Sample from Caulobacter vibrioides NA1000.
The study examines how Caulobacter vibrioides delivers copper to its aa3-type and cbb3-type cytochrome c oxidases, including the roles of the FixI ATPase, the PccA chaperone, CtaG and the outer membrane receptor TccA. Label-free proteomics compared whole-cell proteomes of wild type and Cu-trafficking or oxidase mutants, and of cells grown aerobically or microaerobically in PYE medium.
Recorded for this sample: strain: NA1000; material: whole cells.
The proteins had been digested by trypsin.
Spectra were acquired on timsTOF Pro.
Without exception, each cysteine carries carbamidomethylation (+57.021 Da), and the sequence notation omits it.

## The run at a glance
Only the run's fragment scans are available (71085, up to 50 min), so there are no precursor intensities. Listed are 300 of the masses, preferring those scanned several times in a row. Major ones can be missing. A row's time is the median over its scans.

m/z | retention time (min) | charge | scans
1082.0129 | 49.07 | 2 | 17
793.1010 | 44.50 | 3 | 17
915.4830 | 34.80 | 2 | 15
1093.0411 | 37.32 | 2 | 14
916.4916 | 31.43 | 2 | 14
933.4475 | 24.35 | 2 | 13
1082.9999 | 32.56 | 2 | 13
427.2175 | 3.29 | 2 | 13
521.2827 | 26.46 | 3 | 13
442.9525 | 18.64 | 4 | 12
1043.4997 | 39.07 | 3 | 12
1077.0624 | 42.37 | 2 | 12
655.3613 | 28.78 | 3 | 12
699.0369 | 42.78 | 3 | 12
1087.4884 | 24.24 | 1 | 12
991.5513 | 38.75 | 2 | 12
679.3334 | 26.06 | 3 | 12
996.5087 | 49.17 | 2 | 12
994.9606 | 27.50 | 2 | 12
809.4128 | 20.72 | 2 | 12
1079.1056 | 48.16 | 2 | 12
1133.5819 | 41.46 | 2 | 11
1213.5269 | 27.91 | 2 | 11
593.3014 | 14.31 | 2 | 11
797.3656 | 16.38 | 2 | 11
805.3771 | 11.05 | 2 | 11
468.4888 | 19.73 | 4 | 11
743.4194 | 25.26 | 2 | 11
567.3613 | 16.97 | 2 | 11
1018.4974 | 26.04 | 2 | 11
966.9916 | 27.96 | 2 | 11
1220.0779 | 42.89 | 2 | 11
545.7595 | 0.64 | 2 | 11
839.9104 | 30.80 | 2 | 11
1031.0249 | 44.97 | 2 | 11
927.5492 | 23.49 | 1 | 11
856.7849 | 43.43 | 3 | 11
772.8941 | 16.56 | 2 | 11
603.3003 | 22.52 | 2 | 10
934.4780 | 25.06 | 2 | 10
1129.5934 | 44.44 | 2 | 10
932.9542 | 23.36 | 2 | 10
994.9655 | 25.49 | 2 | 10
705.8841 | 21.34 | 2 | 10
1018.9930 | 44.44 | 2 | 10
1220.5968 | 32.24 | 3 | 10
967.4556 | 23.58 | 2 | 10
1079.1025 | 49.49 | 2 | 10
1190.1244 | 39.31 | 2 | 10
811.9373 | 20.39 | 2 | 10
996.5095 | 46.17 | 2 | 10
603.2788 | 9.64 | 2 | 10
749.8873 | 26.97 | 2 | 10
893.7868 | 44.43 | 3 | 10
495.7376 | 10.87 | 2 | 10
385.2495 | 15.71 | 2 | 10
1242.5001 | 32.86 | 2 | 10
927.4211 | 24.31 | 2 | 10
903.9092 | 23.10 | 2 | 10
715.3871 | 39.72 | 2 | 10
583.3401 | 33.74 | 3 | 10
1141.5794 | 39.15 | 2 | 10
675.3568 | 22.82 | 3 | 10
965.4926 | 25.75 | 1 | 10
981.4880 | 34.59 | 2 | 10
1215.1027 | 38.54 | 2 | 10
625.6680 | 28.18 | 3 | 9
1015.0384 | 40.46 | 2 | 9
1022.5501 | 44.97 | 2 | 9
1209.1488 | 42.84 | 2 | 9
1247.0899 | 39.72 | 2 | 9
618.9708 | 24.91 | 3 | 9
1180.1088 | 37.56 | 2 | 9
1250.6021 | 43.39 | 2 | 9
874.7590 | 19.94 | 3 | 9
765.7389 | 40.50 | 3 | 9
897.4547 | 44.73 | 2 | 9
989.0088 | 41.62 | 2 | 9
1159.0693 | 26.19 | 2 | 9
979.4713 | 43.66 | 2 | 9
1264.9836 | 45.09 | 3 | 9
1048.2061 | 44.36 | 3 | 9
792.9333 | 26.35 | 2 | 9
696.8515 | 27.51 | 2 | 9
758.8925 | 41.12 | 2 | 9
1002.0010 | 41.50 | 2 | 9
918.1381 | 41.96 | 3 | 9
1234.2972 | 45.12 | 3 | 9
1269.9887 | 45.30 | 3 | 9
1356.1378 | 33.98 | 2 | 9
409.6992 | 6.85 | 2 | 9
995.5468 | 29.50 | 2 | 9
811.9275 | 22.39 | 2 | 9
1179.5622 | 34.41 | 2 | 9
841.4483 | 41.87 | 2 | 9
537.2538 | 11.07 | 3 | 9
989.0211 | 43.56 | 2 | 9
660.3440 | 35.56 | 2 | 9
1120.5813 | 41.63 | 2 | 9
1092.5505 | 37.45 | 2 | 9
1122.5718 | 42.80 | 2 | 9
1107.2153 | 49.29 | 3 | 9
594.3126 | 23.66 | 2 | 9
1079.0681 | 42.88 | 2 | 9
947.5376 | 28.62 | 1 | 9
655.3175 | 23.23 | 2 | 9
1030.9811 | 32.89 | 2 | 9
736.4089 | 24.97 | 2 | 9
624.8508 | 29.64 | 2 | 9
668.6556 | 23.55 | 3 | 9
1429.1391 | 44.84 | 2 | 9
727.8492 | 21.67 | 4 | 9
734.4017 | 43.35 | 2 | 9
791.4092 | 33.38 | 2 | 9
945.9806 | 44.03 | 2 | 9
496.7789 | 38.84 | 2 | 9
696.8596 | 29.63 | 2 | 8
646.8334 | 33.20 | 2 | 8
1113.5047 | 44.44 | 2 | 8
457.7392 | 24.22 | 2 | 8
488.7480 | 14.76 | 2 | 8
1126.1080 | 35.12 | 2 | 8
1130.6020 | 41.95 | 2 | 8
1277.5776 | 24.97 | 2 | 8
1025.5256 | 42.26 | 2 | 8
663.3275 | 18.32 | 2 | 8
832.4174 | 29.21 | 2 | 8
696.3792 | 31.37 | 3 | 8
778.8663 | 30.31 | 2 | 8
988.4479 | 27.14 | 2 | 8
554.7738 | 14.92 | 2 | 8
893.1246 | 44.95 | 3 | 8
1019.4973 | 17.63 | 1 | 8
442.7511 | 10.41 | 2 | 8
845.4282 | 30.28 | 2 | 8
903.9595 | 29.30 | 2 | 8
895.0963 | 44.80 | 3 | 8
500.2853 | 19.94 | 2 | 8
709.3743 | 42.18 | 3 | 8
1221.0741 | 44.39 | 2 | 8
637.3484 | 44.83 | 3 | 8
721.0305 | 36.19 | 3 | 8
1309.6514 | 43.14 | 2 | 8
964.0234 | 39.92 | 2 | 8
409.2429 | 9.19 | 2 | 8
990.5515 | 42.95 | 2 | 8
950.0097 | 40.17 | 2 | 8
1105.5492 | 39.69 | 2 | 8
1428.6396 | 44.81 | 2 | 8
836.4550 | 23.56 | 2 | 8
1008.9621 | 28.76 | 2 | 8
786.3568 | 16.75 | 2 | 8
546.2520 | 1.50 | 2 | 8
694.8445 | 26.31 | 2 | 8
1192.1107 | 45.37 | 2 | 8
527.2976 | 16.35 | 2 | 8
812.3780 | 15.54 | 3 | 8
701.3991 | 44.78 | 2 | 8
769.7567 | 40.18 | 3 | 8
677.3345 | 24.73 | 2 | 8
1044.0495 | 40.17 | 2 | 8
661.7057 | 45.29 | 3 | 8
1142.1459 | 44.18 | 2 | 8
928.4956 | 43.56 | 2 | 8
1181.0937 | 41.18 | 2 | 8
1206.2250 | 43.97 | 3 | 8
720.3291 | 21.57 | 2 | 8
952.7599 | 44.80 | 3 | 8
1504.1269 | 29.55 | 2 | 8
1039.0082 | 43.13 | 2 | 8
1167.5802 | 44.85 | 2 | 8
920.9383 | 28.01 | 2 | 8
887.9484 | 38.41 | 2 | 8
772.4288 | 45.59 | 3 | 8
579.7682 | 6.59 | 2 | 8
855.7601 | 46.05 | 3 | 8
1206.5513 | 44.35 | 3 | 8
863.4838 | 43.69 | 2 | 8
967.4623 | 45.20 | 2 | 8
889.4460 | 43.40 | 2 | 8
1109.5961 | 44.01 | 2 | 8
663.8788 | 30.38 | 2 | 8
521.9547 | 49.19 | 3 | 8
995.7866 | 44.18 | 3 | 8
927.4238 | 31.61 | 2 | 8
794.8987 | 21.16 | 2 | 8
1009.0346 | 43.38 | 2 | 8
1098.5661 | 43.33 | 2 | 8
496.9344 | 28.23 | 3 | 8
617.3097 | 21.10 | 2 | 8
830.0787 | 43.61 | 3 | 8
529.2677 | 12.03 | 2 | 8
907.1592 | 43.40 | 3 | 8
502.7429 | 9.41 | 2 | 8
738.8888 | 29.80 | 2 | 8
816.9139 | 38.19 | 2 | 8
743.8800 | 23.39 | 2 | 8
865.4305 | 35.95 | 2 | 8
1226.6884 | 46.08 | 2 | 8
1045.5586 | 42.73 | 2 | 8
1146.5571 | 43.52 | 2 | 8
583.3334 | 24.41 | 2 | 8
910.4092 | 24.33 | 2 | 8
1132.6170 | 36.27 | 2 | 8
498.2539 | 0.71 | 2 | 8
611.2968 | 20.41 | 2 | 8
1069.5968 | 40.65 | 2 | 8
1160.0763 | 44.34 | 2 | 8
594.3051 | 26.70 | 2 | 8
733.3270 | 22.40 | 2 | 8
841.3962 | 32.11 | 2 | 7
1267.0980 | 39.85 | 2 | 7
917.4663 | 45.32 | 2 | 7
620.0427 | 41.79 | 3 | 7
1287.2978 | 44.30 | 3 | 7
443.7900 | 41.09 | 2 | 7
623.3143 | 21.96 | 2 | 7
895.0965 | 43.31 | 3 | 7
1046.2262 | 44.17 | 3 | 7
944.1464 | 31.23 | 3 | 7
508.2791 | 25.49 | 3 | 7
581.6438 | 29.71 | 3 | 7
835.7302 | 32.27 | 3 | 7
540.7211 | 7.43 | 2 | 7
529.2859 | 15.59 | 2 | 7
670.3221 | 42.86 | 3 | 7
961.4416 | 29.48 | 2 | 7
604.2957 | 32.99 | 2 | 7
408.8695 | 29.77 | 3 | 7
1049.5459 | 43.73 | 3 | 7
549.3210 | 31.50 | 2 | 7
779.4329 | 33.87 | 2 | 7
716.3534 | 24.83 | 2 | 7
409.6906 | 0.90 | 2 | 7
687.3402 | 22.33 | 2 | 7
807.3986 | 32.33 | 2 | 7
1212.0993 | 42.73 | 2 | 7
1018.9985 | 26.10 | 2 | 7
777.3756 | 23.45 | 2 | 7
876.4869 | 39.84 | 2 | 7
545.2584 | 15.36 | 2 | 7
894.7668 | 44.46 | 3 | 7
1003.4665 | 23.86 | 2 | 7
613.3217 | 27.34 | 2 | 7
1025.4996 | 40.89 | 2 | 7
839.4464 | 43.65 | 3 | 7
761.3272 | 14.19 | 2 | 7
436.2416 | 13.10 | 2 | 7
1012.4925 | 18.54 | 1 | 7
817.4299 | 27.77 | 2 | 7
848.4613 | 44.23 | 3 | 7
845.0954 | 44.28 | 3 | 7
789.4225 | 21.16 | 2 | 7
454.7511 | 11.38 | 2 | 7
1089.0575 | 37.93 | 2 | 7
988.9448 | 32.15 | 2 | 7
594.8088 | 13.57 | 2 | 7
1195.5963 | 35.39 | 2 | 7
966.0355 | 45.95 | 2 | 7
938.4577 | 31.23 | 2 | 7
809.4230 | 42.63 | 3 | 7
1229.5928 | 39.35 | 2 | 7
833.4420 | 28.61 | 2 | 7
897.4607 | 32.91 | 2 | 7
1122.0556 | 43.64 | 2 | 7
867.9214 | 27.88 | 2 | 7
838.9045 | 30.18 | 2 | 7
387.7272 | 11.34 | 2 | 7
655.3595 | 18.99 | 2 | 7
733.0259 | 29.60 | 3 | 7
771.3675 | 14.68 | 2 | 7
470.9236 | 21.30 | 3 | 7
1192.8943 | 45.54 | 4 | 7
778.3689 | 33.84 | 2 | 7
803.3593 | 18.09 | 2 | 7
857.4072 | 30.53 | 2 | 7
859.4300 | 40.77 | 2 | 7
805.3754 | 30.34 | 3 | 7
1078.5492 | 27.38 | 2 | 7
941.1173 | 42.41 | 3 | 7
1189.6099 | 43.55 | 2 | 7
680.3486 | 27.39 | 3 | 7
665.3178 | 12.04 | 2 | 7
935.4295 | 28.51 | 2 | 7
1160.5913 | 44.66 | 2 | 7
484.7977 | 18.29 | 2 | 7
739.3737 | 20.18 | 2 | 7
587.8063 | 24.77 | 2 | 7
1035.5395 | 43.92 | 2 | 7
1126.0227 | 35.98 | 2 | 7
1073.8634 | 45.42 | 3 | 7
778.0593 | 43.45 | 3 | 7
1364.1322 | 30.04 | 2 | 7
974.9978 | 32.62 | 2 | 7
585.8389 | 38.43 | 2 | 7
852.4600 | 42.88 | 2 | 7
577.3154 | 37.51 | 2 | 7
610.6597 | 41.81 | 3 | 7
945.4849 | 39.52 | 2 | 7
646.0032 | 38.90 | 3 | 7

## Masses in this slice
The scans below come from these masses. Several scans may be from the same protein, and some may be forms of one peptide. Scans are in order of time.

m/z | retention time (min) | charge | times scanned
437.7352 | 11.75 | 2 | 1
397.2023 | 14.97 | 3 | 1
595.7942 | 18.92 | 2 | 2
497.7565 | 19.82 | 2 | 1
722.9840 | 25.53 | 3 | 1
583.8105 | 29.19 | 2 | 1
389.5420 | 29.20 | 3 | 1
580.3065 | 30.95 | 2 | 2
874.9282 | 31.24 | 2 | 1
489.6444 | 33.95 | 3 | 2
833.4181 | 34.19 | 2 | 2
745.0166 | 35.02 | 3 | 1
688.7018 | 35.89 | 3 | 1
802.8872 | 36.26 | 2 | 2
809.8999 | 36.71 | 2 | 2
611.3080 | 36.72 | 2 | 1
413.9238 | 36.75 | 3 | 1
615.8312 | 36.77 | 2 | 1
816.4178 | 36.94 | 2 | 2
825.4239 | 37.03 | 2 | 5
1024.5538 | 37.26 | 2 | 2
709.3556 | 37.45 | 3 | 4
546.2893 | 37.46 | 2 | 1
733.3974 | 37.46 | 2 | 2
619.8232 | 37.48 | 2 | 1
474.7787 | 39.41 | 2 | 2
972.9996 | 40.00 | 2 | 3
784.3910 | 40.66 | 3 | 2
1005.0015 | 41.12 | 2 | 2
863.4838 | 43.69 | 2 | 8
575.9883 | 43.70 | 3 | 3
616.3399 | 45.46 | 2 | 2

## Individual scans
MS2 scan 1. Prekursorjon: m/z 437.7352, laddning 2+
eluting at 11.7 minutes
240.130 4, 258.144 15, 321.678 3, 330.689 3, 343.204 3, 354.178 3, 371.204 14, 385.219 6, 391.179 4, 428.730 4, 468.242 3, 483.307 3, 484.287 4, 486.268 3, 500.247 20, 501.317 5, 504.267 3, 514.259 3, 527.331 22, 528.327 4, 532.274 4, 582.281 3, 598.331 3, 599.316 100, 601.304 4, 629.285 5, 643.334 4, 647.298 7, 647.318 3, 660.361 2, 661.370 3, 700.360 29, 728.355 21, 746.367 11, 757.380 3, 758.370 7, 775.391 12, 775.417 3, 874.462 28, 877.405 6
Assigned peaks: 391.179 -> y3 +DEK | 504.267 -> y4 +I | 660.361 -> y5 +R | 330.689 -> y5(2+) | 775.391 -> y6 +D | 371.204 -> b3 +VDR | 484.287 -> b4 +I | 599.316 -> b5 +D | 728.355 -> b6 +E | 258.144 -> y2-H2O | 643.334 -> y5-NH3 | 321.678 -> y5-H2O(2+) | 757.380 -> y6-H2O | 758.370 -> y6-NH3 | 354.178 -> b3-NH3 | 582.281 -> b5-NH3 | 343.204 -> a3 | 700.360 -> a6 | 428.730 -> precursor-H2O(2+) | 874.462 -> precursor | 385.219 -> int. DRI | 500.247 -> int. DRID | 514.259 -> int. RIDE
Interpretation: VDRIDEK
Probability correct: 0.99
From: Lrp-family transcriptional regulator (CCNA_00616, A0A0H3C676)

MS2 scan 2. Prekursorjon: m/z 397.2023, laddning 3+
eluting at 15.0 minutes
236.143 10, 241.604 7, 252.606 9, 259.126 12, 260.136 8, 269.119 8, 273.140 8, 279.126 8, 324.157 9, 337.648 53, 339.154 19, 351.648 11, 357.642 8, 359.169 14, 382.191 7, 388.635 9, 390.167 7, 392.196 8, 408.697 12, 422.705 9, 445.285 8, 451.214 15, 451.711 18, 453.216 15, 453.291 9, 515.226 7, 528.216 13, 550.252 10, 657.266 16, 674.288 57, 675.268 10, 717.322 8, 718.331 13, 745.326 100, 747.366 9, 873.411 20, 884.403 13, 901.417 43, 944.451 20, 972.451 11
Assigned peaks: 445.285 -> y5 | 382.191 -> b3 +QD[-18.0106]R | 674.288 -> b5 +YE | 337.648 -> b5(2+) | 745.326 -> b6 +A | 422.705 -> b7(2+) +V | 901.417 -> b8 +G | 451.214 -> b8(2+) | 972.451 -> b9 +A | 528.216 -> b4-NH3 | 657.266 -> b5-NH3 | 884.403 -> b8-NH3
Interpretation: QD[-18.0106]RYEAVGAAK
Probability correct: 0.75
Could also be: QDRYE[-18.0106]AVGAAK (confidence 0.10)
Same sequence; the site is what is uncertain.
From: Polyribonucleotide nucleotidyltransferase (pnp, B8GWZ0)

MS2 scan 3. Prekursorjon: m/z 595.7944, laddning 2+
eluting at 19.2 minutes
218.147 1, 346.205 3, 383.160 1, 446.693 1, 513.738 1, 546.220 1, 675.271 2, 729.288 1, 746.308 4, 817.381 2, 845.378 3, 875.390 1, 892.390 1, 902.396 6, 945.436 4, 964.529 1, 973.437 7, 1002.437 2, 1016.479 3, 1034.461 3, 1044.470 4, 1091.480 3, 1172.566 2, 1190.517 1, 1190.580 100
Assigned peaks: 218.147 -> y2 +AK | 346.205 -> y4 +GA | 964.529 -> y9 | 383.160 -> b3 +[-17.0265]-QDR | 546.220 -> b4 +Y | 675.271 -> b5 +E | 746.308 -> b6 +A | 845.378 -> b7 +V | 902.396 -> b8 +G | 973.437 -> b9 +A | 1044.470 -> b10 +A | 729.288 -> b6-NH3 | 513.738 -> b10-H2O(2+) | 817.381 -> a7 | 945.436 -> a9 | 1016.479 -> a10 | 1190.580 -> precursor
Interpretation: [-17.0265]-QDRYEAVGAAK
Probability correct: 0.99
From: Polyribonucleotide nucleotidyltransferase (pnp, B8GWZ0)

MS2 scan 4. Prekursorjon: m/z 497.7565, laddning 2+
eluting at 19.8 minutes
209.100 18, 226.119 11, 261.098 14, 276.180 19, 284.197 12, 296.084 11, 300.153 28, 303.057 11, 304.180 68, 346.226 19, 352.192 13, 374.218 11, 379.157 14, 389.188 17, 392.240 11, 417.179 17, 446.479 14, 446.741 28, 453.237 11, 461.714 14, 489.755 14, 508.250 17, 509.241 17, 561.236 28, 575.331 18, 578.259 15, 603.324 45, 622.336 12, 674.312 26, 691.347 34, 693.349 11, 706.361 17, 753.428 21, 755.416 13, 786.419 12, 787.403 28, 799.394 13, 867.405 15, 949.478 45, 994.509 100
Assigned peaks: -
Interpretation: unassigned

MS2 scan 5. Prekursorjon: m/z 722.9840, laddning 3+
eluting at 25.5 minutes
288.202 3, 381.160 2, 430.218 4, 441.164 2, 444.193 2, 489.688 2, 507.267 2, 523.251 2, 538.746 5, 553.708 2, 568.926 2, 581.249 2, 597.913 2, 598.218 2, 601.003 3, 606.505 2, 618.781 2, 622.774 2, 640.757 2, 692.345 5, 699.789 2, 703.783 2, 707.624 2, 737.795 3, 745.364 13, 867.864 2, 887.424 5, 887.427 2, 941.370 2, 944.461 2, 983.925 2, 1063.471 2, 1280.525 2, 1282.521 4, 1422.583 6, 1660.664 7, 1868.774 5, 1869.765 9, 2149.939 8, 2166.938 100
Assigned peaks: 288.202 -> y2 +LR | 745.364 -> y6 | 1063.471 -> y9 +GTC | 1280.525 -> y11 +GC | 640.757 -> y11(2+) | 737.795 -> y13(2+) +GH | 1660.664 -> y14 +W | 1868.774 -> y16 +HA | 507.267 -> b5 | 887.427 -> b8 +WGH | 944.461 -> b9 +G | 581.249 -> b11(2+) +CG | 1422.583 -> b13 +TC | 444.193 -> y7-H2O(2+) | 622.774 -> b12-H2O(2+) | 2166.938 -> precursor | 1869.765 -> y16 M+1
Interpretation: GQLHAWGHGCGTCPACELR
Probability correct: 0.99
From: 7-cyano-7-deazaguanine synthase (queC, B8H3X3)

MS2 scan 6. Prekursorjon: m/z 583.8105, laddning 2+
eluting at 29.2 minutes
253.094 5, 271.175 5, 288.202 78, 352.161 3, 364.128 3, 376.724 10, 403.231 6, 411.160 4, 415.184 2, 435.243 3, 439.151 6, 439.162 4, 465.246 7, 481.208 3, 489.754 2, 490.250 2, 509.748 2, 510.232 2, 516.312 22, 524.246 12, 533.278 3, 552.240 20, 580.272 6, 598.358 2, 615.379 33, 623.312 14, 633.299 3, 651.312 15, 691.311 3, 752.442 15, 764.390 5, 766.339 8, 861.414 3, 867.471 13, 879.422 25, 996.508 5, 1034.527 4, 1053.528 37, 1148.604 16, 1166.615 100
Assigned peaks: 288.202 -> y2 +IR | 403.231 -> y3 +D | 516.312 -> y4 +L | 615.379 -> y5 +V | 752.442 -> y6 +H | 376.724 -> y6(2+) | 867.471 -> y7 +D | 996.508 -> y8 +E | 1053.528 -> y9 +G | 415.184 -> b4 | 552.240 -> b5 +H | 651.312 -> b6 +V | 764.390 -> b7 +L | 879.422 -> b8 +D | 271.175 -> y2-NH3 | 598.358 -> y5-NH3 | 489.754 -> y8-H2O(2+) | 490.250 -> y8-NH3(2+) | 633.299 -> b6-H2O | 861.414 -> b8-H2O | 524.246 -> a5 | 623.312 -> a6 | 1166.615 -> precursor | 253.094 -> int. DH | 352.161 -> int. DHV | 465.246 -> int. DHVL
Interpretation: LGEDHVLDIR
Probability correct: 0.99
From: 7-cyano-7-deazaguanine synthase (queC, B8H3X3)

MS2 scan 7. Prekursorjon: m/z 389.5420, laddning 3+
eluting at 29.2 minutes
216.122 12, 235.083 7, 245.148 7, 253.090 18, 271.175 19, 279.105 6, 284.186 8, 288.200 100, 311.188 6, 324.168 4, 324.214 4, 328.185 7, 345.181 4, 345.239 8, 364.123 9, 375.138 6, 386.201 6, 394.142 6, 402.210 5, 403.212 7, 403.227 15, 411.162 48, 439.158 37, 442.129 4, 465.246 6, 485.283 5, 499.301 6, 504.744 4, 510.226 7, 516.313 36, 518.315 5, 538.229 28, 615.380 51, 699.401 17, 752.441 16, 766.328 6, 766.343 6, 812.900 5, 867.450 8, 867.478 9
Same neutral mass as scan 6, in a different charge state and at about the same time. Recurring here: that scan's y2, y3, y4, y5, y6 and y7.
Assigned peaks: 288.200 -> y2 +IR | 403.227 -> y3 +D | 516.313 -> y4 +L | 615.380 -> y5 +V | 752.441 -> y6 +H | 867.478 -> y7 +D | 271.175 -> y2-NH3 | 386.201 -> y3-NH3 | 253.090 -> int. DH | 328.185 -> int. VLD | 439.158 -> int. GEDH | 465.246 -> int. DHVL
Interpretation: LGEDHVLDIR
Probability correct: 0.99
From: 7-cyano-7-deazaguanine synthase (queC, B8H3X3)

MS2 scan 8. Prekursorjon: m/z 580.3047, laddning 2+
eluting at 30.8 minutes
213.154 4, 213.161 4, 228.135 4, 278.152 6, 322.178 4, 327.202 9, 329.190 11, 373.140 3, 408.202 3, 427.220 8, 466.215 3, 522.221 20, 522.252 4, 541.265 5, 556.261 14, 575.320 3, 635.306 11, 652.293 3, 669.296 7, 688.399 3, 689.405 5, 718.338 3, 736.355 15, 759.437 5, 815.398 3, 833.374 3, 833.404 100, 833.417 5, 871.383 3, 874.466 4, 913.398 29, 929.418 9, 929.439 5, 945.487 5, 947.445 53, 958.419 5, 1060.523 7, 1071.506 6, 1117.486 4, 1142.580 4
Assigned peaks: 278.152 -> y2 +MK | 522.221 -> y4 +DE | 635.306 -> y5 +L | 736.355 -> y6 +T | 833.404 -> y7 +P | 947.445 -> y8 +N | 1060.523 -> y9 +L | 213.161 -> b2 +VL | 327.202 -> b3 +N | 718.338 -> y6-H2O | 815.398 -> y7-H2O | 408.202 -> y7-H2O(2+) | 929.439 -> y8-H2O | 522.252 -> y9-NH3(2+) | 228.135 -> int. LN | 427.220 -> int. PTLD | 556.261 -> int. PTLDE
Interpretation: VLNPTLDEMK
Probability correct: 0.99
From: Polyribonucleotide nucleotidyltransferase (pnp, B8GWZ0)

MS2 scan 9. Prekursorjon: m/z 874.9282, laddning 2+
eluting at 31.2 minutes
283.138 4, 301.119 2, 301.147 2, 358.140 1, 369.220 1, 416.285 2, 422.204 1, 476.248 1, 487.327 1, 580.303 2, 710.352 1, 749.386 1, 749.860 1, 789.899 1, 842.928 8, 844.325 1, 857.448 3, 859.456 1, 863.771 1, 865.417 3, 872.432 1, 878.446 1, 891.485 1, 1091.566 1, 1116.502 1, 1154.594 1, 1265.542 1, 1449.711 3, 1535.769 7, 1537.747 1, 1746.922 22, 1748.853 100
Assigned peaks: 416.285 -> y4 | 487.327 -> y5 +A | 749.386 -> y7 +DM[+15.9949] | 1091.566 -> y10 +TIQ | 301.147 -> b3 +DGK | 872.432 -> b8 | 283.138 -> b3-H2O | 842.928 -> precursor-CH4SO(2+) | 1748.853 -> precursor
Interpretation: DGKPMETIQDM[+15.9949]AGLVK
Probability correct: 0.90
From: NADH-quinone oxidoreductase subunit N (nuoN, A0A0H3CAW8)

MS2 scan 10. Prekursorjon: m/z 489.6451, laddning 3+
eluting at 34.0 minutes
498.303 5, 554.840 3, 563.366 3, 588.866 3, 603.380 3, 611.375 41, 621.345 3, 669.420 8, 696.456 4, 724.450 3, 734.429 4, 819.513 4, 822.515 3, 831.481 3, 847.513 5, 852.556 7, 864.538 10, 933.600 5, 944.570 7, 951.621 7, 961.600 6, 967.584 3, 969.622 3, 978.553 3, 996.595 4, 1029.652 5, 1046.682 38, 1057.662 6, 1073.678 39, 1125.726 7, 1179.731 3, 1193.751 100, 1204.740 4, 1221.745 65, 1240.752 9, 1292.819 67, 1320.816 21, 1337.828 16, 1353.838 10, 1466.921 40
Assigned peaks: 603.380 -> y5 | 969.622 -> y8 +PIR | 1125.726 -> y9 +R | 563.366 -> y9(2+) | 1240.752 -> y10 +D | 1353.838 -> y11 +I | 498.303 -> b4 | 864.538 -> b7 +PIR | 961.600 -> b8 +P | 1221.745 -> b10 +LF | 611.375 -> b10(2+) | 1320.816 -> b11 +V | 847.513 -> b7-NH3 | 944.570 -> b8-NH3 | 1057.662 -> b9-NH3 | 933.600 -> a8 | 1193.751 -> a10 | 1292.819 -> a11 | 1466.921 -> precursor | 724.450 -> int. PIRPLF
Interpretation: LIDRPIRPLFVK
Probability correct: 0.99
From: Polyribonucleotide nucleotidyltransferase (pnp, B8GWZ0)

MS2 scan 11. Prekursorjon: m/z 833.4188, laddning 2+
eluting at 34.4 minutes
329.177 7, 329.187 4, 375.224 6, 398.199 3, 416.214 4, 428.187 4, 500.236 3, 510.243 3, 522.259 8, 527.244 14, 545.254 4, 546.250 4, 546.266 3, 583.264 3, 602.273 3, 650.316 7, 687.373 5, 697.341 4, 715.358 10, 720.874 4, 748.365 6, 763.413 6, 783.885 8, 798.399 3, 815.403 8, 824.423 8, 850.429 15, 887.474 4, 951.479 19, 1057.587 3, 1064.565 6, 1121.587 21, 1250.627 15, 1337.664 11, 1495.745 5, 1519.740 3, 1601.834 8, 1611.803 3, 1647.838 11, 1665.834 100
Assigned peaks: 375.224 -> y3 +DIK | 522.259 -> y4 +M[+15.9949] | 650.316 -> y5 +Q | 850.429 -> y7 +SL | 951.479 -> y8 +T | 1064.565 -> y9 +L | 1121.587 -> y10 +G | 1250.627 -> y11 +E | 1337.664 -> y12 +S | 1495.745 -> y14 +GT | 748.365 -> y14(2+) | 783.885 -> y15(2+) +A | 329.177 -> b4 | 416.214 -> b5 +S | 545.254 -> b6 +E | 602.273 -> b7 +G | 715.358 -> b8 +L | 1519.740 -> b15 | 1057.587 -> y10-CH4SO | 398.199 -> b5-H2O | 527.244 -> b6-H2O | 697.341 -> b8-H2O | 798.399 -> b9-H2O | 824.423 -> precursor-H2O(2+) | 1665.834 -> precursor
Interpretation: VAGTSEGLTSLQM[+15.9949]DIK
Probability correct: 0.99
From: Polyribonucleotide nucleotidyltransferase (pnp, B8GWZ0)

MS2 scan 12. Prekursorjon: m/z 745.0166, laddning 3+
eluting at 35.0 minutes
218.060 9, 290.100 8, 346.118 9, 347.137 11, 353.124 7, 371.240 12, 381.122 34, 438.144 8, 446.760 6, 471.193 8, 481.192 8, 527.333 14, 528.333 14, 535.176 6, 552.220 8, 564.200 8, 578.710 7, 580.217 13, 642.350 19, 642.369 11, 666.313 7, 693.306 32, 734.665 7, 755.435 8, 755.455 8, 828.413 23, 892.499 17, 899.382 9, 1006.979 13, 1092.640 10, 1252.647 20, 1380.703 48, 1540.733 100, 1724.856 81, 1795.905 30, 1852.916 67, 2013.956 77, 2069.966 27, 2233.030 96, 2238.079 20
Assigned peaks: 371.240 -> y3 +PVR | 527.333 -> y5 +GV | 642.350 -> y6 +D | 755.435 -> y7 +L | 892.499 -> y8 +H | 1252.647 -> y11 +CTV | 1380.703 -> y13 +GA | 1540.733 -> y14 +C | 1724.856 -> y16 +AL | 1795.905 -> y17 +A | 1852.916 -> y18 +G | 1006.979 -> y19(2+) +C | 2069.966 -> y20 +G | 381.122 -> b3 +YGC | 438.144 -> b4 +G | 580.217 -> b6 +AA | 693.306 -> b7 +L | 353.124 -> a3 | 552.220 -> a6 | 2233.030 -> precursor | 218.060 -> int. GC | 346.118 -> int. GCGA
Interpretation: YGCGAALCGACTVHLDGVPVR
Probability correct: 0.99
From: Membrane-bound aldehyde dehydrogenase iron-sulfur protein (CCNA_02353, A0A0H3CAF9)

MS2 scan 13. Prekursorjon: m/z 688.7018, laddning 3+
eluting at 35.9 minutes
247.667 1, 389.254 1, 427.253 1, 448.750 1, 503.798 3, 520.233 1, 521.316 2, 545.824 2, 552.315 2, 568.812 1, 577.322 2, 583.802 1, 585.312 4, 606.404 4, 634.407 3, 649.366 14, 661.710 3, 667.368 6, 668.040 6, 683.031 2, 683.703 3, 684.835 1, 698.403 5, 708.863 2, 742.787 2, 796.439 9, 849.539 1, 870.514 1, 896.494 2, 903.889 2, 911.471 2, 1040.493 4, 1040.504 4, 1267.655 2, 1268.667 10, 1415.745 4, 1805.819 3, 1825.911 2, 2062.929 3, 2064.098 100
Assigned peaks: 389.254 -> y3 +TIR | 552.315 -> y4 +Y | 649.366 -> y5 +P | 796.439 -> y6 +F | 911.471 -> y7 +D | 1040.504 -> y8 +E | 585.312 -> b5 | 698.403 -> b6 +L | 896.494 -> b8 +PT | 448.750 -> b8(2+) | 577.322 -> b10(2+) +KE | 1268.667 -> b11 +D | 1415.745 -> b12 +F | 521.316 -> b5-CH4SO | 634.407 -> b6-CH4SO | 503.798 -> b9-H2O(2+) | 568.812 -> b10-NH3(2+) | 667.368 -> precursor-CH4SO(3+) | 683.031 -> precursor-NH3(3+) | 2064.098 -> precursor
Interpretation: ALRPM[+15.9949]LPTKEDFPYTIR
Probability correct: 0.99
From: Polyribonucleotide nucleotidyltransferase (pnp, B8GWZ0)

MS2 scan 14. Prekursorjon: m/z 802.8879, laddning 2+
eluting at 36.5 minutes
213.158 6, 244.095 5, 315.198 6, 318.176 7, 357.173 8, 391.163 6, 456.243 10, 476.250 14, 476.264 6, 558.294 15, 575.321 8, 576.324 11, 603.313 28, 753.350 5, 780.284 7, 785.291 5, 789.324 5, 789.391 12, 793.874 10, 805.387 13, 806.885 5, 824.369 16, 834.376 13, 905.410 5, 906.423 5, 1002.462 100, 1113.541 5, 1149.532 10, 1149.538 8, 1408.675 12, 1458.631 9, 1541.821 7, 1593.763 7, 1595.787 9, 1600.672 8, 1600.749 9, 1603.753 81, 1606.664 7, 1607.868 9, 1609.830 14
Assigned peaks: 834.376 -> y6 | 905.410 -> y7 +A | 1002.462 -> y8 +P | 1149.532 -> y9 +F | 753.350 -> y13(2+) | 213.158 -> b2 +VL | 456.243 -> b5 +GDA | 603.313 -> b6 +F | 575.321 -> a6 | 793.874 -> precursor-H2O(2+) | 357.173 -> int. LGDA | 391.163 -> int. GDAF
Interpretation: VLGDAFPASEEQWR
Probability correct: 0.90
From: NADH-quinone oxidoreductase subunit N (nuoN, A0A0H3CAW8)

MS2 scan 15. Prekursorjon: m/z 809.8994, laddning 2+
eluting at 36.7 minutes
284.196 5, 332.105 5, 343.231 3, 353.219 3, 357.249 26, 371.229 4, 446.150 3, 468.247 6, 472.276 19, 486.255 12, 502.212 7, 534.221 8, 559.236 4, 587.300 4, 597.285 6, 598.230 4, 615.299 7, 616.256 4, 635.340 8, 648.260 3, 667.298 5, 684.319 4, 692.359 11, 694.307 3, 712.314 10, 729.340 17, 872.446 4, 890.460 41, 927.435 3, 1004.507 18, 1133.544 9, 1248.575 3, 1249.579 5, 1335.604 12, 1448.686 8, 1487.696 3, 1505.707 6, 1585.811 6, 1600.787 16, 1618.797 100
Assigned peaks: 357.249 -> y3 +PLK | 472.276 -> y4 +D | 635.340 -> y5 +Y | 692.359 -> y6 +G | 890.460 -> y8 +PT | 1004.507 -> y9 +N | 1133.544 -> y10 +E | 1248.575 -> y11 +D | 1335.604 -> y12 +S | 1448.686 -> y13 +L | 1505.707 -> y14 +G | 284.196 -> b3 +LGL | 371.229 -> b4 +S | 486.255 -> b5 +D | 615.299 -> b6 +E | 729.340 -> b7 +N | 927.435 -> b9 +PT | 872.446 -> y8-H2O | 1487.696 -> y14-H2O | 353.219 -> b4-H2O | 468.247 -> b5-H2O | 597.285 -> b6-H2O | 712.314 -> b7-NH3 | 343.231 -> a4 | 587.300 -> a6 | 1618.797 -> precursor | 446.150 -> int. SDEN | 534.221 -> int. PTGYD | 1249.579 -> y11 M+1
Interpretation: LGLSDENPTGYDPLK
Probability correct: 0.99
From: Polyribonucleotide nucleotidyltransferase (pnp, B8GWZ0)

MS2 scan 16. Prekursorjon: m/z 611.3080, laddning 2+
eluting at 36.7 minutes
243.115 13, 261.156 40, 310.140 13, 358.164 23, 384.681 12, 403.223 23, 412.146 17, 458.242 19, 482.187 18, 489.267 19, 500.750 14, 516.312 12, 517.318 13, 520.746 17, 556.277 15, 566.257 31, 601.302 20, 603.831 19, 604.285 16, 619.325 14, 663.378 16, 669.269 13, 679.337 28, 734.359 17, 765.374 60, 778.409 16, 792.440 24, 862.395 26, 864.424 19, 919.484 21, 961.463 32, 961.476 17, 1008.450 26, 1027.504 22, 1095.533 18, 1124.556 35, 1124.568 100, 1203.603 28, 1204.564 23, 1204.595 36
Assigned peaks: 261.156 -> y2 +NK | 489.267 -> y4 +EV | 765.374 -> y6 +FE | 1027.504 -> y8 +YV | 1124.568 -> y9 +P | 862.395 -> b7 | 961.463 -> b8 +V
Interpretation: PPYVFEEVNK
Probability correct: 0.99
From: Aminotransferase (CCNA_01446, A0A0H3C7C8)

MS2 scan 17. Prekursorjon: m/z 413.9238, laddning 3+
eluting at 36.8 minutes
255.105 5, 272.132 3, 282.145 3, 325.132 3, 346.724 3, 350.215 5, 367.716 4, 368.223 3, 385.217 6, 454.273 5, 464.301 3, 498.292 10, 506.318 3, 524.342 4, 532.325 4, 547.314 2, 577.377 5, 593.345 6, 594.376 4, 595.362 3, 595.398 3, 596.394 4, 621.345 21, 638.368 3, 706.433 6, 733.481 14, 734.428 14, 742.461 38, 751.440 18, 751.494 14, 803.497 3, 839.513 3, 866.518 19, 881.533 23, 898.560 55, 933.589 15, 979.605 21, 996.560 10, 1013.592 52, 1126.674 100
Against scan 10, the neutral mass is about 227.16 Da lighter. Moved by the same mass: that scan's y8 to 742.461 (y6 here), y9 to 898.560 (y7 here), y10 to 1013.592 (y8 here), y11 to 1126.674 (y9 here).
Assigned peaks: 532.325 -> y4 | 742.461 -> y6 +PI | 898.560 -> y7 +R | 1013.592 -> y8 +D | 1126.674 -> y9 +I | 595.362 -> b5 | 881.533 -> y7-NH3 | 996.560 -> y8-NH3 | 498.292 -> y8-H2O(2+) | 385.217 -> int. IDR | 464.301 -> int. PIRP
Interpretation: LIDRPIRPLF
Probability correct: 0.99
From: Polyribonucleotide nucleotidyltransferase (pnp, B8GWZ0)

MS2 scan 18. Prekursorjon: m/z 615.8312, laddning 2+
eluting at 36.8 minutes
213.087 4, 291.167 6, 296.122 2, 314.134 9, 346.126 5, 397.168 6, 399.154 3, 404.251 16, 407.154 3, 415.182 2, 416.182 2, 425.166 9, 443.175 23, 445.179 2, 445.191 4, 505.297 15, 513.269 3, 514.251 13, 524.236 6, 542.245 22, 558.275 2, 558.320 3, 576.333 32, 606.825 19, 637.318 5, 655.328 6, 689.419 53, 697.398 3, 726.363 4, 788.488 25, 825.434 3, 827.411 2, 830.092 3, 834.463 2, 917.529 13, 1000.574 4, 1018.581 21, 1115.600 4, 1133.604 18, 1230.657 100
Assigned peaks: 291.167 -> y3 +GSK | 404.251 -> y4 +L | 505.297 -> y5 +T | 576.333 -> y6 +A | 689.419 -> y7 +I | 788.488 -> y8 +V | 917.529 -> y9 +E | 1018.581 -> y10 +T | 1133.604 -> y11 +D | 213.087 -> b2 +PD | 314.134 -> b3 +T | 443.175 -> b4 +E | 542.245 -> b5 +V | 655.328 -> b6 +I | 726.363 -> b7 +A | 827.411 -> b8 +T | 558.320 -> y6-H2O | 1000.574 -> y10-H2O | 1115.600 -> y11-H2O | 296.122 -> b3-H2O | 425.166 -> b4-H2O | 524.236 -> b5-H2O | 637.318 -> b6-H2O | 415.182 -> a4 | 514.251 -> a5 | 606.825 -> precursor-H2O(2+) | 1230.657 -> precursor | 346.126 -> int. DTE | 445.191 -> int. DTEV
Interpretation: PDTEVIATLGSK
Probability correct: 0.99
From: Aminotransferase (CCNA_01446, A0A0H3C7C8)

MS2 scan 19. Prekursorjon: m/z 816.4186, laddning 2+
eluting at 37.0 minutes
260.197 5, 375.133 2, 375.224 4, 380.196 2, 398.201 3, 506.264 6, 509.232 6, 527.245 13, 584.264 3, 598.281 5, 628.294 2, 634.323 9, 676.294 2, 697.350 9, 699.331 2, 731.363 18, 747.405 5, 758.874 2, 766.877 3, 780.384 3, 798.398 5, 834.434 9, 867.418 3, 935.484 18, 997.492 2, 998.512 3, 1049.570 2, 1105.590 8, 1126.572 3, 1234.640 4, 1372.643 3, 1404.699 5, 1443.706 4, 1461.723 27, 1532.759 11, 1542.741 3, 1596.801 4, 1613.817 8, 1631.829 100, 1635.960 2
Compared with scan 11, this peptide measures about 34.00 Da lighter. Recurring here: that scan's y3. Moved by the same mass, divided by the ion's charge: scan 11's y14 to 1461.723, y14(2+) to 731.363, y15(2+) to 766.877.
Assigned peaks: 260.197 -> y2 +IK | 375.224 -> y3 +D | 506.264 -> y4 +M | 634.323 -> y5 +Q | 747.405 -> y6 +L | 834.434 -> y7 +S | 935.484 -> y8 +T | 1105.590 -> y10 +GL | 1234.640 -> y11 +E | 1404.699 -> y13 +T[-18.0106]S | 1461.723 -> y14 +G | 731.363 -> y14(2+) | 1532.759 -> y15 +A | 766.877 -> y15(2+) | 398.201 -> b5 | 527.245 -> b6 +E | 584.264 -> b7 +G | 697.350 -> b8 +L | 798.398 -> b9 +T | 998.512 -> b11 +SL | 1126.572 -> b12 +Q | 1372.643 -> b14 +MD | 1443.706 -> y14-H2O | 380.196 -> b5-H2O | 509.232 -> b6-H2O | 780.384 -> b9-H2O | 867.418 -> b10-H2O | 1631.829 -> precursor | 375.133 -> int. QMD
Interpretation: VAGT[-18.0106]SEGLTSLQMDIK
Probability correct: 0.50
Could also be: VAGTS[-18.0106]EGLTSLQMDIK (confidence 0.40)
Same sequence; the site is what is uncertain.
From: Polyribonucleotide nucleotidyltransferase (pnp, B8GWZ0)

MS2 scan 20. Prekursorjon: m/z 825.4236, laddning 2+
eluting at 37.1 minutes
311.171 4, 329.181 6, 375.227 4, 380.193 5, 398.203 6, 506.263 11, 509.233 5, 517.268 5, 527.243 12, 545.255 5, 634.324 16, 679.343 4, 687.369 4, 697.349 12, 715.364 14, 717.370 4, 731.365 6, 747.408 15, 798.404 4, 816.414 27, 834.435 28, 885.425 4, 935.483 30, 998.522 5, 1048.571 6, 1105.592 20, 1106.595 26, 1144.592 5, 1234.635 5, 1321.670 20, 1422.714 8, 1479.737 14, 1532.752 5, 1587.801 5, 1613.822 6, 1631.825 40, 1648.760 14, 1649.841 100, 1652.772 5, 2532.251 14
Compared with scan 11, this peptide measures about 15.99 Da lighter. The peaks in common include that scan's b4, b6, b8 and y3. Moved by the same mass: that scan's y4 to 506.263, y5 to 634.324, y7 to 834.435, y8 to 935.483, y9 to 1048.571.
Assigned peaks: 375.227 -> y3 +DIK | 506.263 -> y4 +M | 634.324 -> y5 +Q | 747.408 -> y6 +L | 834.435 -> y7 +S | 935.483 -> y8 +T | 1048.571 -> y9 +L | 1105.592 -> y10 +G | 1234.635 -> y11 +E | 1321.670 -> y12 +S | 1422.714 -> y13 +T | 1479.737 -> y14 +G | 329.181 -> b4 | 545.255 -> b6 +SE | 715.364 -> b8 +GL | 816.414 -> b9 +T | 1144.592 -> b12 +SLQ | 731.365 -> y14-H2O(2+) | 1532.752 -> y15-H2O | 311.171 -> b4-H2O | 398.203 -> b5-H2O | 527.243 -> b6-H2O | 697.349 -> b8-H2O | 798.404 -> b9-H2O | 885.425 -> b10-H2O | 998.522 -> b11-H2O | 687.369 -> a8 | 1649.841 -> precursor | 1106.595 -> y10 M+1
Interpretation: VAGTSEGLTSLQMDIK
Probability correct: 0.99
From: Polyribonucleotide nucleotidyltransferase (pnp, B8GWZ0)

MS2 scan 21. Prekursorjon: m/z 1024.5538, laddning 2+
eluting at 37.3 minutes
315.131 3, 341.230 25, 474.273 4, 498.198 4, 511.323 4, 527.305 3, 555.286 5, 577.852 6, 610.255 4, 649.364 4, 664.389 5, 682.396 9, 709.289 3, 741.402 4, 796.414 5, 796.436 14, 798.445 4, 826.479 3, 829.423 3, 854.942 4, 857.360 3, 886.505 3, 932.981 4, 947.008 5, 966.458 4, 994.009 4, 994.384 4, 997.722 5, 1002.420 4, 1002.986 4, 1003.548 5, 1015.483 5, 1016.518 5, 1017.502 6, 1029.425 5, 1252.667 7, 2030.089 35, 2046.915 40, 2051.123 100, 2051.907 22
Relative to scan 13, the neutral mass is about 15.99 Da lighter. The peaks in common include that scan's y5 and y6. Moved by the same mass: that scan's b11 to 1252.667.
Assigned peaks: 649.364 -> y5 | 796.436 -> y6 +F | 341.230 -> b3 +ALR | 682.396 -> b6 +PML | 1252.667 -> b11 | 664.389 -> b6-H2O
Interpretation: ALRPMLPTKEDFPYTIR
Probability correct: 0.90
From: Polyribonucleotide nucleotidyltransferase (pnp, B8GWZ0)

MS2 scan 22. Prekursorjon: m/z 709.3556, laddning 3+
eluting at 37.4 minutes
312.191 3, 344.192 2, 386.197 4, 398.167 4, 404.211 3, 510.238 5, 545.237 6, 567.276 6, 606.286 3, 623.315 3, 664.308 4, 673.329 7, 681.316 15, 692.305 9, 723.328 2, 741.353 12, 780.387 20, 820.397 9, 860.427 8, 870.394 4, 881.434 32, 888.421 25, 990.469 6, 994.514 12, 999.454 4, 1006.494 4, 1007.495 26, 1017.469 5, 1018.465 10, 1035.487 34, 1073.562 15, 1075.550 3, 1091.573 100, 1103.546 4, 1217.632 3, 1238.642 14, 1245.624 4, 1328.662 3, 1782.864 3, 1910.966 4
Assigned peaks: 404.211 -> y3 +QEK | 567.276 -> y4 +Y | 681.316 -> y5 +N | 780.387 -> y6 +V | 881.434 -> y7 +T | 994.514 -> y8 +L | 1091.573 -> y9 +P | 1238.642 -> y10 +F | 1782.864 -> y15 | 1910.966 -> y16 +K | 344.192 -> b3 +SQK | 741.353 -> b7 | 888.421 -> b8 +F | 1035.487 -> b9 +F | 1245.624 -> b11 +PL | 623.315 -> b11(2+) | 990.469 -> b17(2+) | 386.197 -> y3-H2O | 1073.562 -> y9-H2O | 1017.469 -> b9-H2O | 1018.465 -> b9-NH3 | 1328.662 -> b12-H2O | 860.427 -> a8 | 1007.495 -> a9 | 1217.632 -> a11 | 312.191 -> int. PLT | 398.167 -> int. PGQD | 545.237 -> int. PGQDF | 692.305 -> int. PGQDFF
Interpretation: SQKPGQDFFPLTVNYQEK
Probability correct: 0.99
From: Polyribonucleotide nucleotidyltransferase (pnp, B8GWZ0)

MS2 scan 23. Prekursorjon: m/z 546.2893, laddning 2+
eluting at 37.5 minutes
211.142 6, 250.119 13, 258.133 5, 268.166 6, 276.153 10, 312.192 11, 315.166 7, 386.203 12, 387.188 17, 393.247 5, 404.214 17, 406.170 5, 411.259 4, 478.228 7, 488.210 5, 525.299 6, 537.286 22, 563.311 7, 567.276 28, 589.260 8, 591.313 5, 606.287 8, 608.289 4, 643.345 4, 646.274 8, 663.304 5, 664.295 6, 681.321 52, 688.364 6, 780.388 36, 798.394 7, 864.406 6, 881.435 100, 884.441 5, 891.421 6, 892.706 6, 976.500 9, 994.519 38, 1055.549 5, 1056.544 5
Relative to scan 22, the neutral mass is about 1034.48 Da lighter. Shared peaks include scan 22's y3, y4, y5, y6, y7 and y8. Moved by the same mass: scan 22's b11 to 211.142 (b2 here).
Assigned peaks: 276.153 -> y2 +EK | 404.214 -> y3 +Q | 567.276 -> y4 +Y | 681.321 -> y5 +N | 780.388 -> y6 +V | 881.435 -> y7 +T | 994.519 -> y8 +L | 211.142 -> b2 +PL | 312.192 -> b3 +T | 411.259 -> b4 +V | 525.299 -> b5 +N | 688.364 -> b6 +Y | 386.203 -> y3-H2O | 387.188 -> y3-NH3 | 663.304 -> y5-H2O | 664.295 -> y5-NH3 | 864.406 -> y7-NH3 | 976.500 -> y8-H2O | 393.247 -> b4-H2O | 537.286 -> precursor-H2O(2+) | 315.166 -> int. TVN | 406.170 -> int. NYQ | 478.228 -> int. TVNY
Interpretation: PLTVNYQEK
Probability correct: 0.99
From: Polyribonucleotide nucleotidyltransferase (pnp, B8GWZ0)

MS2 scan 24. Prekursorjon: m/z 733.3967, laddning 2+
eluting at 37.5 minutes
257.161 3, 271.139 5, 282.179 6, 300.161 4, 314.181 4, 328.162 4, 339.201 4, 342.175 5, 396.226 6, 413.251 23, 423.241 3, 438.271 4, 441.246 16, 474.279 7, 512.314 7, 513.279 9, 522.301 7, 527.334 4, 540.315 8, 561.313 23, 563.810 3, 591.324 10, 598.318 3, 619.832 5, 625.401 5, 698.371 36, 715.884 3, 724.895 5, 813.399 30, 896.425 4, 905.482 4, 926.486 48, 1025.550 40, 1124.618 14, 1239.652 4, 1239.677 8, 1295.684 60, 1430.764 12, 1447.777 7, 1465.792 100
Assigned peaks: 474.279 -> y3 +LWR | 561.313 -> y4 +S | 698.371 -> y5 +H | 813.399 -> y6 +D | 926.486 -> y7 +L | 1025.550 -> y8 +V | 513.279 -> y8(2+) | 1124.618 -> y9 +V | 591.324 -> y10(2+) +G | 619.832 -> y11(2+) +G | 1295.684 -> y12 +G | 342.175 -> b5 | 441.246 -> b6 +V | 540.315 -> b7 +V | 905.482 -> b10 +LDH | 522.301 -> b7-H2O | 314.181 -> a5 | 413.251 -> a6 | 512.314 -> a7 | 1465.792 -> precursor | 271.139 -> int. GGGV
Interpretation: GLGGGVVLDHSLWR
Probability correct: 0.99
From: NagC-family transcriptional regulator (CCNA_01870, A0A0H3C8D7)

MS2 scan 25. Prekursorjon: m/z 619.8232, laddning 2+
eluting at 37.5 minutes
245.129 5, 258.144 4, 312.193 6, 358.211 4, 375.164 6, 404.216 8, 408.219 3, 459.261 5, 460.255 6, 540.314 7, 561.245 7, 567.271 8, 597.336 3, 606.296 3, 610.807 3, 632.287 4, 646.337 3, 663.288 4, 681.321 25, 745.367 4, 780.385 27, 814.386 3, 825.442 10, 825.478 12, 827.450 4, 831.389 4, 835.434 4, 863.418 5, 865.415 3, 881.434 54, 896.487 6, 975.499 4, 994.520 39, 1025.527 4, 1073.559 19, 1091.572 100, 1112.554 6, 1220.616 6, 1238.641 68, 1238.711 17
Against scan 23, this peptide measures about 147.07 Da heavier. Shared peaks include that scan's y3, y4, y5, y6, y7 and y8. Moved by the same mass: that scan's b2 to 358.211 (b3 here), b3 to 459.261 (b4 here), b6 to 835.434 (b7 here).
Assigned peaks: 404.216 -> y3 +QEK | 567.271 -> y4 +Y | 681.321 -> y5 +N | 780.385 -> y6 +V | 881.434 -> y7 +T | 994.520 -> y8 +L | 1091.572 -> y9 +P | 245.129 -> b2 +FP | 358.211 -> b3 +L | 459.261 -> b4 +T | 835.434 -> b7 +VNY | 258.144 -> y2-H2O | 863.418 -> y7-H2O | 1073.559 -> y9-H2O | 540.314 -> b5-H2O | 1238.641 -> precursor | 312.193 -> int. PLT
Interpretation: FPLTVNYQEK
Probability correct: 0.99
From: Polyribonucleotide nucleotidyltransferase (pnp, B8GWZ0)

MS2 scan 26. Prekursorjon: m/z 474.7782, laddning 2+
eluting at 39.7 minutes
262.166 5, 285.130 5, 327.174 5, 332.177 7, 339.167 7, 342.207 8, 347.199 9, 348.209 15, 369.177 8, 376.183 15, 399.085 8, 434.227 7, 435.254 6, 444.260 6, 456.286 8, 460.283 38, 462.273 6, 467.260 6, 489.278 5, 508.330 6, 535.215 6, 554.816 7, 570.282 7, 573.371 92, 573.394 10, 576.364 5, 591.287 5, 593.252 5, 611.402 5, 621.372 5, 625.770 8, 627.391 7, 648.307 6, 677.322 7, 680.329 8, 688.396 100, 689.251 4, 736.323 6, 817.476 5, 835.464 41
Assigned peaks: 347.199 -> y3 +ATR | 460.283 -> y4 +L | 573.371 -> y5 +L | 688.396 -> y6 +D | 835.464 -> y7 +F | 376.183 -> b3 +IFD | 489.278 -> b4 +L
Interpretation: IFDLLATR
Probability correct: 0.99
From: NagC-family transcriptional regulator (CCNA_01870, A0A0H3C8D7)

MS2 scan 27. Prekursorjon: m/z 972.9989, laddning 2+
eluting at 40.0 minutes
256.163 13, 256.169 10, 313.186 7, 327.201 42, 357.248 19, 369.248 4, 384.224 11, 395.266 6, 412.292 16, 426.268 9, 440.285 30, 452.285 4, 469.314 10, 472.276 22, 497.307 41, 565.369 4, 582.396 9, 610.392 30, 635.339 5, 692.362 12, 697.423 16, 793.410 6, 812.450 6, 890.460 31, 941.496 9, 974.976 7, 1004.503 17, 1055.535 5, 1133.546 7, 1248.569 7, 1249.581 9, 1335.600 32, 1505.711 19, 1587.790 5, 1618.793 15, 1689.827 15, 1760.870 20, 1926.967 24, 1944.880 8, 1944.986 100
Against scan 15, this peptide measures about 326.20 Da heavier. Recurring here: scan 15's y5, y6, y8, y9, y10, y11, y12 and y14. Moved by the same mass: that scan's b3 to 610.392 (b7 here), b4 to 697.423 (b8 here), b5 to 812.450 (b9 here), b6 to 941.496 (b10 here), b7 to 1055.535 (b11 here).
Assigned peaks: 357.248 -> y3 +PLK | 472.276 -> y4 +D | 635.339 -> y5 +Y | 692.362 -> y6 +G | 793.410 -> y7 +T | 890.460 -> y8 +P | 1004.503 -> y9 +N | 1133.546 -> y10 +E | 1248.569 -> y11 +D | 1335.600 -> y12 +S | 1505.711 -> y14 +GL | 1618.793 -> y15 +L | 1689.827 -> y16 +A | 1760.870 -> y17 +A | 256.163 -> b3 +AIA | 327.201 -> b4 +A | 440.285 -> b5 +L | 497.307 -> b6 +G | 610.392 -> b7 +L | 697.423 -> b8 +S | 812.450 -> b9 +D | 941.496 -> b10 +E | 1055.535 -> b11 +N | 412.292 -> a5 | 469.314 -> a6 | 582.396 -> a7 | 1944.986 -> precursor | 313.186 -> int. AALG | 369.248 -> int. IAAL | 1249.581 -> y11 M+1
Interpretation: AIAALGLSDENPTGYDPLK
Probability correct: 0.99
From: Polyribonucleotide nucleotidyltransferase (pnp, B8GWZ0)

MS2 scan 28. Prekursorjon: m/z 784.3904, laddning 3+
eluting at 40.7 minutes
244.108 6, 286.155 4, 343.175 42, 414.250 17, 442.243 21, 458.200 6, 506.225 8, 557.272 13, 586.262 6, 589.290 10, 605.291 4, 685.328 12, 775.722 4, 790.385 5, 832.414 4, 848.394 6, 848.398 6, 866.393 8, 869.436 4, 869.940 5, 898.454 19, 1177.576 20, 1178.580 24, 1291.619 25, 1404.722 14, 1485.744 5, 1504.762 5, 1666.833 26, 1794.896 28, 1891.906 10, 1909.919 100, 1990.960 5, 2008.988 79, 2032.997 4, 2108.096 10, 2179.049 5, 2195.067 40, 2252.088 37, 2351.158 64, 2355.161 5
Assigned peaks: 866.393 -> y7 | 1177.576 -> y10 +PTL | 589.290 -> y10(2+) | 1291.619 -> y11 +N | 1666.833 -> y14 +YVL | 869.436 -> y15(2+) +A | 1794.896 -> y16 +G | 1909.919 -> y17 +D | 2008.988 -> y18 +V | 2195.067 -> y19 +W | 2252.088 -> y20 +G | 343.175 -> b3 +VGW | 442.243 -> b4 +V | 557.272 -> b5 +D | 685.328 -> b7 +GA | 848.394 -> b8 +Y | 605.291 -> y5-NH3 | 1891.906 -> y17-H2O | 414.250 -> a4 | 2351.158 -> precursor | 244.108 -> int. GW | 286.155 -> int. WV | 458.200 -> int. GWVD | 869.940 -> y15(2+) M+1 | 1178.580 -> y10 M+1
Interpretation: VGWVDGAYVLNPTLDEMKESK
Probability correct: 0.99
From: Polyribonucleotide nucleotidyltransferase (pnp, B8GWZ0)

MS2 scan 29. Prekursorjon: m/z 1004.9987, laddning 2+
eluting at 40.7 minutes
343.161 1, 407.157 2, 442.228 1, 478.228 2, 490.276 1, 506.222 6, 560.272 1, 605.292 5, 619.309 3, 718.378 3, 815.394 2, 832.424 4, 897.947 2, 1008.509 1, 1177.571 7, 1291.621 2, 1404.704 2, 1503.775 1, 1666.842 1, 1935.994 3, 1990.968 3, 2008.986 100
Relative to scan 28, the neutral mass is about 342.17 Da lighter. Recurring here: that scan's y10, y11 and y14. Shifted by that mass: scan 28's b7 to 343.161 (b4 here), b8 to 506.222 (b5 here).
Assigned peaks: 1177.571 -> y10 | 1291.621 -> y11 +N | 1404.704 -> y12 +L | 1503.775 -> y13 +V | 1666.842 -> y14 +Y | 897.947 -> y16(2+) +GA | 343.161 -> b4 | 506.222 -> b5 +Y | 605.292 -> b6 +V | 718.378 -> b7 +L | 832.424 -> b8 +N | 815.394 -> b8-NH3 | 478.228 -> a5 | 2008.986 -> precursor | 407.157 -> int. DGAY
Interpretation: VDGAYVLNPTLDEMKESK
Probability correct: 0.90
From: Polyribonucleotide nucleotidyltransferase (pnp, B8GWZ0)

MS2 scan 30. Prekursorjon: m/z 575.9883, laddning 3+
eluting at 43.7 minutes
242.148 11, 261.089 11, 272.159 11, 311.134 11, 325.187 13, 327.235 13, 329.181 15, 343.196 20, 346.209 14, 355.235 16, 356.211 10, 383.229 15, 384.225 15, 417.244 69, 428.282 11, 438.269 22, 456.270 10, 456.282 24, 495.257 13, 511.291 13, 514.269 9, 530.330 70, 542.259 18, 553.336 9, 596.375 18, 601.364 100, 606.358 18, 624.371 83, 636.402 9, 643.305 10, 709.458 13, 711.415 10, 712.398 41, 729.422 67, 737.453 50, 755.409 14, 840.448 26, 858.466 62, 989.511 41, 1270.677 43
Assigned peaks: 346.209 -> y3 +QAK | 417.244 -> y4 +A | 530.330 -> y5 +L | 601.364 -> y6 +A | 729.422 -> y7 +Q | 858.466 -> y8 +E | 989.511 -> y9 +M | 495.257 -> y9(2+) | 1270.677 -> y12 +PAI | 242.148 -> b3 +IAG | 355.235 -> b4 +I | 456.282 -> b5 +T | 553.336 -> b6 +P | 624.371 -> b7 +A | 737.453 -> b8 +I | 329.181 -> y3-NH3 | 712.398 -> y7-NH3 | 840.448 -> y8-H2O | 438.269 -> b5-H2O | 606.358 -> b7-H2O | 327.235 -> a4 | 596.375 -> a7 | 709.458 -> a8 | 261.089 -> int. ME | 272.159 -> int. GIT | 343.196 -> int. AGIT | 383.229 -> int. ITPA | 384.225 -> int. QALA | 542.259 -> int. PAIME
Interpretation: IAGITPAIMEQALAQAK
Probability correct: 0.99
From: Polyribonucleotide nucleotidyltransferase (pnp, B8GWZ0)

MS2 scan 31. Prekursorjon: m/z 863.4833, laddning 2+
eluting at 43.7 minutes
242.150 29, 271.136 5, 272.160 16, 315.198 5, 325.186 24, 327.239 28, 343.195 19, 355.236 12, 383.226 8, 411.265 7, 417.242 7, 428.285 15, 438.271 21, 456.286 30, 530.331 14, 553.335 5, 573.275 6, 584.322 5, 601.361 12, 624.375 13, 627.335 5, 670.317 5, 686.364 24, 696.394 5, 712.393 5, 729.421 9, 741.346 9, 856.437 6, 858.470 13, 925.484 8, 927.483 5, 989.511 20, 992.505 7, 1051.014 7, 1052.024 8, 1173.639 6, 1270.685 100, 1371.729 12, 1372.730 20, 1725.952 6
The same neutral mass as scan 30, at another charge and at about the same time. Shared peaks include that scan's b7, y4, y5, y6, y7, y8, y9 and y12.
Assigned peaks: 417.242 -> y4 | 530.331 -> y5 +L | 601.361 -> y6 +A | 729.421 -> y7 +Q | 858.470 -> y8 +E | 989.511 -> y9 +M | 1173.639 -> y11 +AI | 1270.685 -> y12 +P | 1371.729 -> y13 +T | 686.364 -> y13(2+) | 242.150 -> b3 +IAG | 355.236 -> b4 +I | 456.286 -> b5 +T | 553.335 -> b6 +P | 624.375 -> b7 +A | 712.393 -> y7-NH3 | 627.335 -> y12-NH3(2+) | 438.271 -> b5-H2O | 327.239 -> a4 | 428.285 -> a5 | 1725.952 -> precursor | 272.160 -> int. GIT
Interpretation: IAGITPAIMEQALAQAK
Probability correct: 0.99
From: Polyribonucleotide nucleotidyltransferase (pnp, B8GWZ0)

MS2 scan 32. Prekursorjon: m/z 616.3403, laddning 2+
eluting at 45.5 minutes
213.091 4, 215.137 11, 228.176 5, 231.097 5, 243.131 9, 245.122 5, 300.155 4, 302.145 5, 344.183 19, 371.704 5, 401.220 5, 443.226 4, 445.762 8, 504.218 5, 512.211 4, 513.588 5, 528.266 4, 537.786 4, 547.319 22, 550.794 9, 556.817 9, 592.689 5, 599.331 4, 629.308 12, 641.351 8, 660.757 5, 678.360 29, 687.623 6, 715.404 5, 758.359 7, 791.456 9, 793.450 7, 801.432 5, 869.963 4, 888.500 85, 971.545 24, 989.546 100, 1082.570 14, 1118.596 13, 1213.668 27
Assigned peaks: 547.319 -> y4 | 678.360 -> y5 +M | 791.456 -> y6 +L | 888.500 -> y7 +P | 989.546 -> y8 +T | 1118.596 -> y9 +E | 243.131 -> b2 +IE | 344.183 -> b3 +T | 971.545 -> y8-H2O | 550.794 -> y9-H2O(2+) | 215.137 -> a2 | 231.097 -> int. ET | 401.220 -> int. WLT | 528.266 -> int. PLMW | 641.351 -> int. PLMWL
Interpretation: IETPLMWLTK
Probability correct: 0.99
From: 7-cyano-7-deazaguanine synthase (queC, B8H3X3)

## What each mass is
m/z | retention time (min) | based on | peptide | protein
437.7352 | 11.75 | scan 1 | VDRIDEK | Lrp-family transcriptional regulator (A0A0H3C676)
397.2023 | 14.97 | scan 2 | QD[-18.0106]RYEAVGAAK (site uncertain) | pnp
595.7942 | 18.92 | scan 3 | [-17.0265]-QDRYEAVGAAK | pnp
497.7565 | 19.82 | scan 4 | unlabelled | -
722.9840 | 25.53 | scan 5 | GQLHAWGHGCGTCPACELR | queC
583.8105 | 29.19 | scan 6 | LGEDHVLDIR | queC
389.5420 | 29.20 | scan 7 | LGEDHVLDIR | queC
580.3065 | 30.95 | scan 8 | VLNPTLDEMK | pnp
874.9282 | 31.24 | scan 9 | DGKPMETIQDM[+15.9949]AGLVK | nuoN
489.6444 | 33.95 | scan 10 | LIDRPIRPLFVK | pnp
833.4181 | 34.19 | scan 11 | VAGTSEGLTSLQM[+15.9949]DIK | pnp
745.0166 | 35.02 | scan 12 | YGCGAALCGACTVHLDGVPVR | Membrane-bound aldehyde dehydrogenase iron-sulfur protein (A0A0H3CAF9)
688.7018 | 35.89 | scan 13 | ALRPM[+15.9949]LPTKEDFPYTIR | pnp
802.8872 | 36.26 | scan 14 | VLGDAFPASEEQWR | nuoN
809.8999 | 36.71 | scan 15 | LGLSDENPTGYDPLK | pnp
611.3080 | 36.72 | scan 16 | PPYVFEEVNK | Aminotransferase (A0A0H3C7C8)
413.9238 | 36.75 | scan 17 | LIDRPIRPLF | pnp
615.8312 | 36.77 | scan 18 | PDTEVIATLGSK | Aminotransferase (A0A0H3C7C8)
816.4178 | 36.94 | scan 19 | VAGT[-18.0106]SEGLTSLQMDIK (site uncertain) | pnp
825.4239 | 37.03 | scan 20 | VAGTSEGLTSLQMDIK | pnp
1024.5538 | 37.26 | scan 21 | ALRPMLPTKEDFPYTIR | pnp
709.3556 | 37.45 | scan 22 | SQKPGQDFFPLTVNYQEK | pnp
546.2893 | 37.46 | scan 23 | PLTVNYQEK | pnp
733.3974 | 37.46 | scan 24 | GLGGGVVLDHSLWR | NagC-family transcriptional regulator (A0A0H3C8D7)
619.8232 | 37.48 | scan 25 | FPLTVNYQEK | pnp
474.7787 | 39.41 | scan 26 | IFDLLATR | NagC-family transcriptional regulator (A0A0H3C8D7)
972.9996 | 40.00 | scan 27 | AIAALGLSDENPTGYDPLK | pnp
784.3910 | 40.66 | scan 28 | VGWVDGAYVLNPTLDEMKESK | pnp
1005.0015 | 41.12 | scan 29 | VDGAYVLNPTLDEMKESK | pnp
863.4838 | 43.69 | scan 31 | IAGITPAIMEQALAQAK | pnp
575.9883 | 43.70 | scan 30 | IAGITPAIMEQALAQAK | pnp
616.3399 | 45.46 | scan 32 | IETPLMWLTK | queC

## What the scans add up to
- Scans 2, 3, 8, 10, 11, 13, 15, 17, 19, 20, 21, 22, 23, 25, 27, 28, 29, 30 and 31: 14 peptides of Polyribonucleotide nucleotidyltransferase (pnp, B8GWZ0). These scans cover residues 49-66, 94-105, 154-174, 263-273, 276-294, 412-428 and 497-529 of its 712 residues.
- Scans 5, 6, 7 and 32: 3 peptides of 7-cyano-7-deazaguanine synthase (queC, B8H3X3). These scans cover residues 69-78, 166-175 and 207-225 of its 242 residues.
- Scans 9 and 14: 2 peptides of NADH-quinone oxidoreductase subunit N (nuoN, A0A0H3CAW8). These scans cover residues 260-273 and 351-366 of its 486 residues.
- Scans 16 and 18: 2 peptides of Aminotransferase (CCNA_01446, A0A0H3C7C8). These scans cover residues 12-21 and 92-103 of its 406 residues.
- Scans 24 and 26: 2 peptides of NagC-family transcriptional regulator (CCNA_01870, A0A0H3C8D7). These scans cover residues 138-145 and 230-243 of its 384 residues.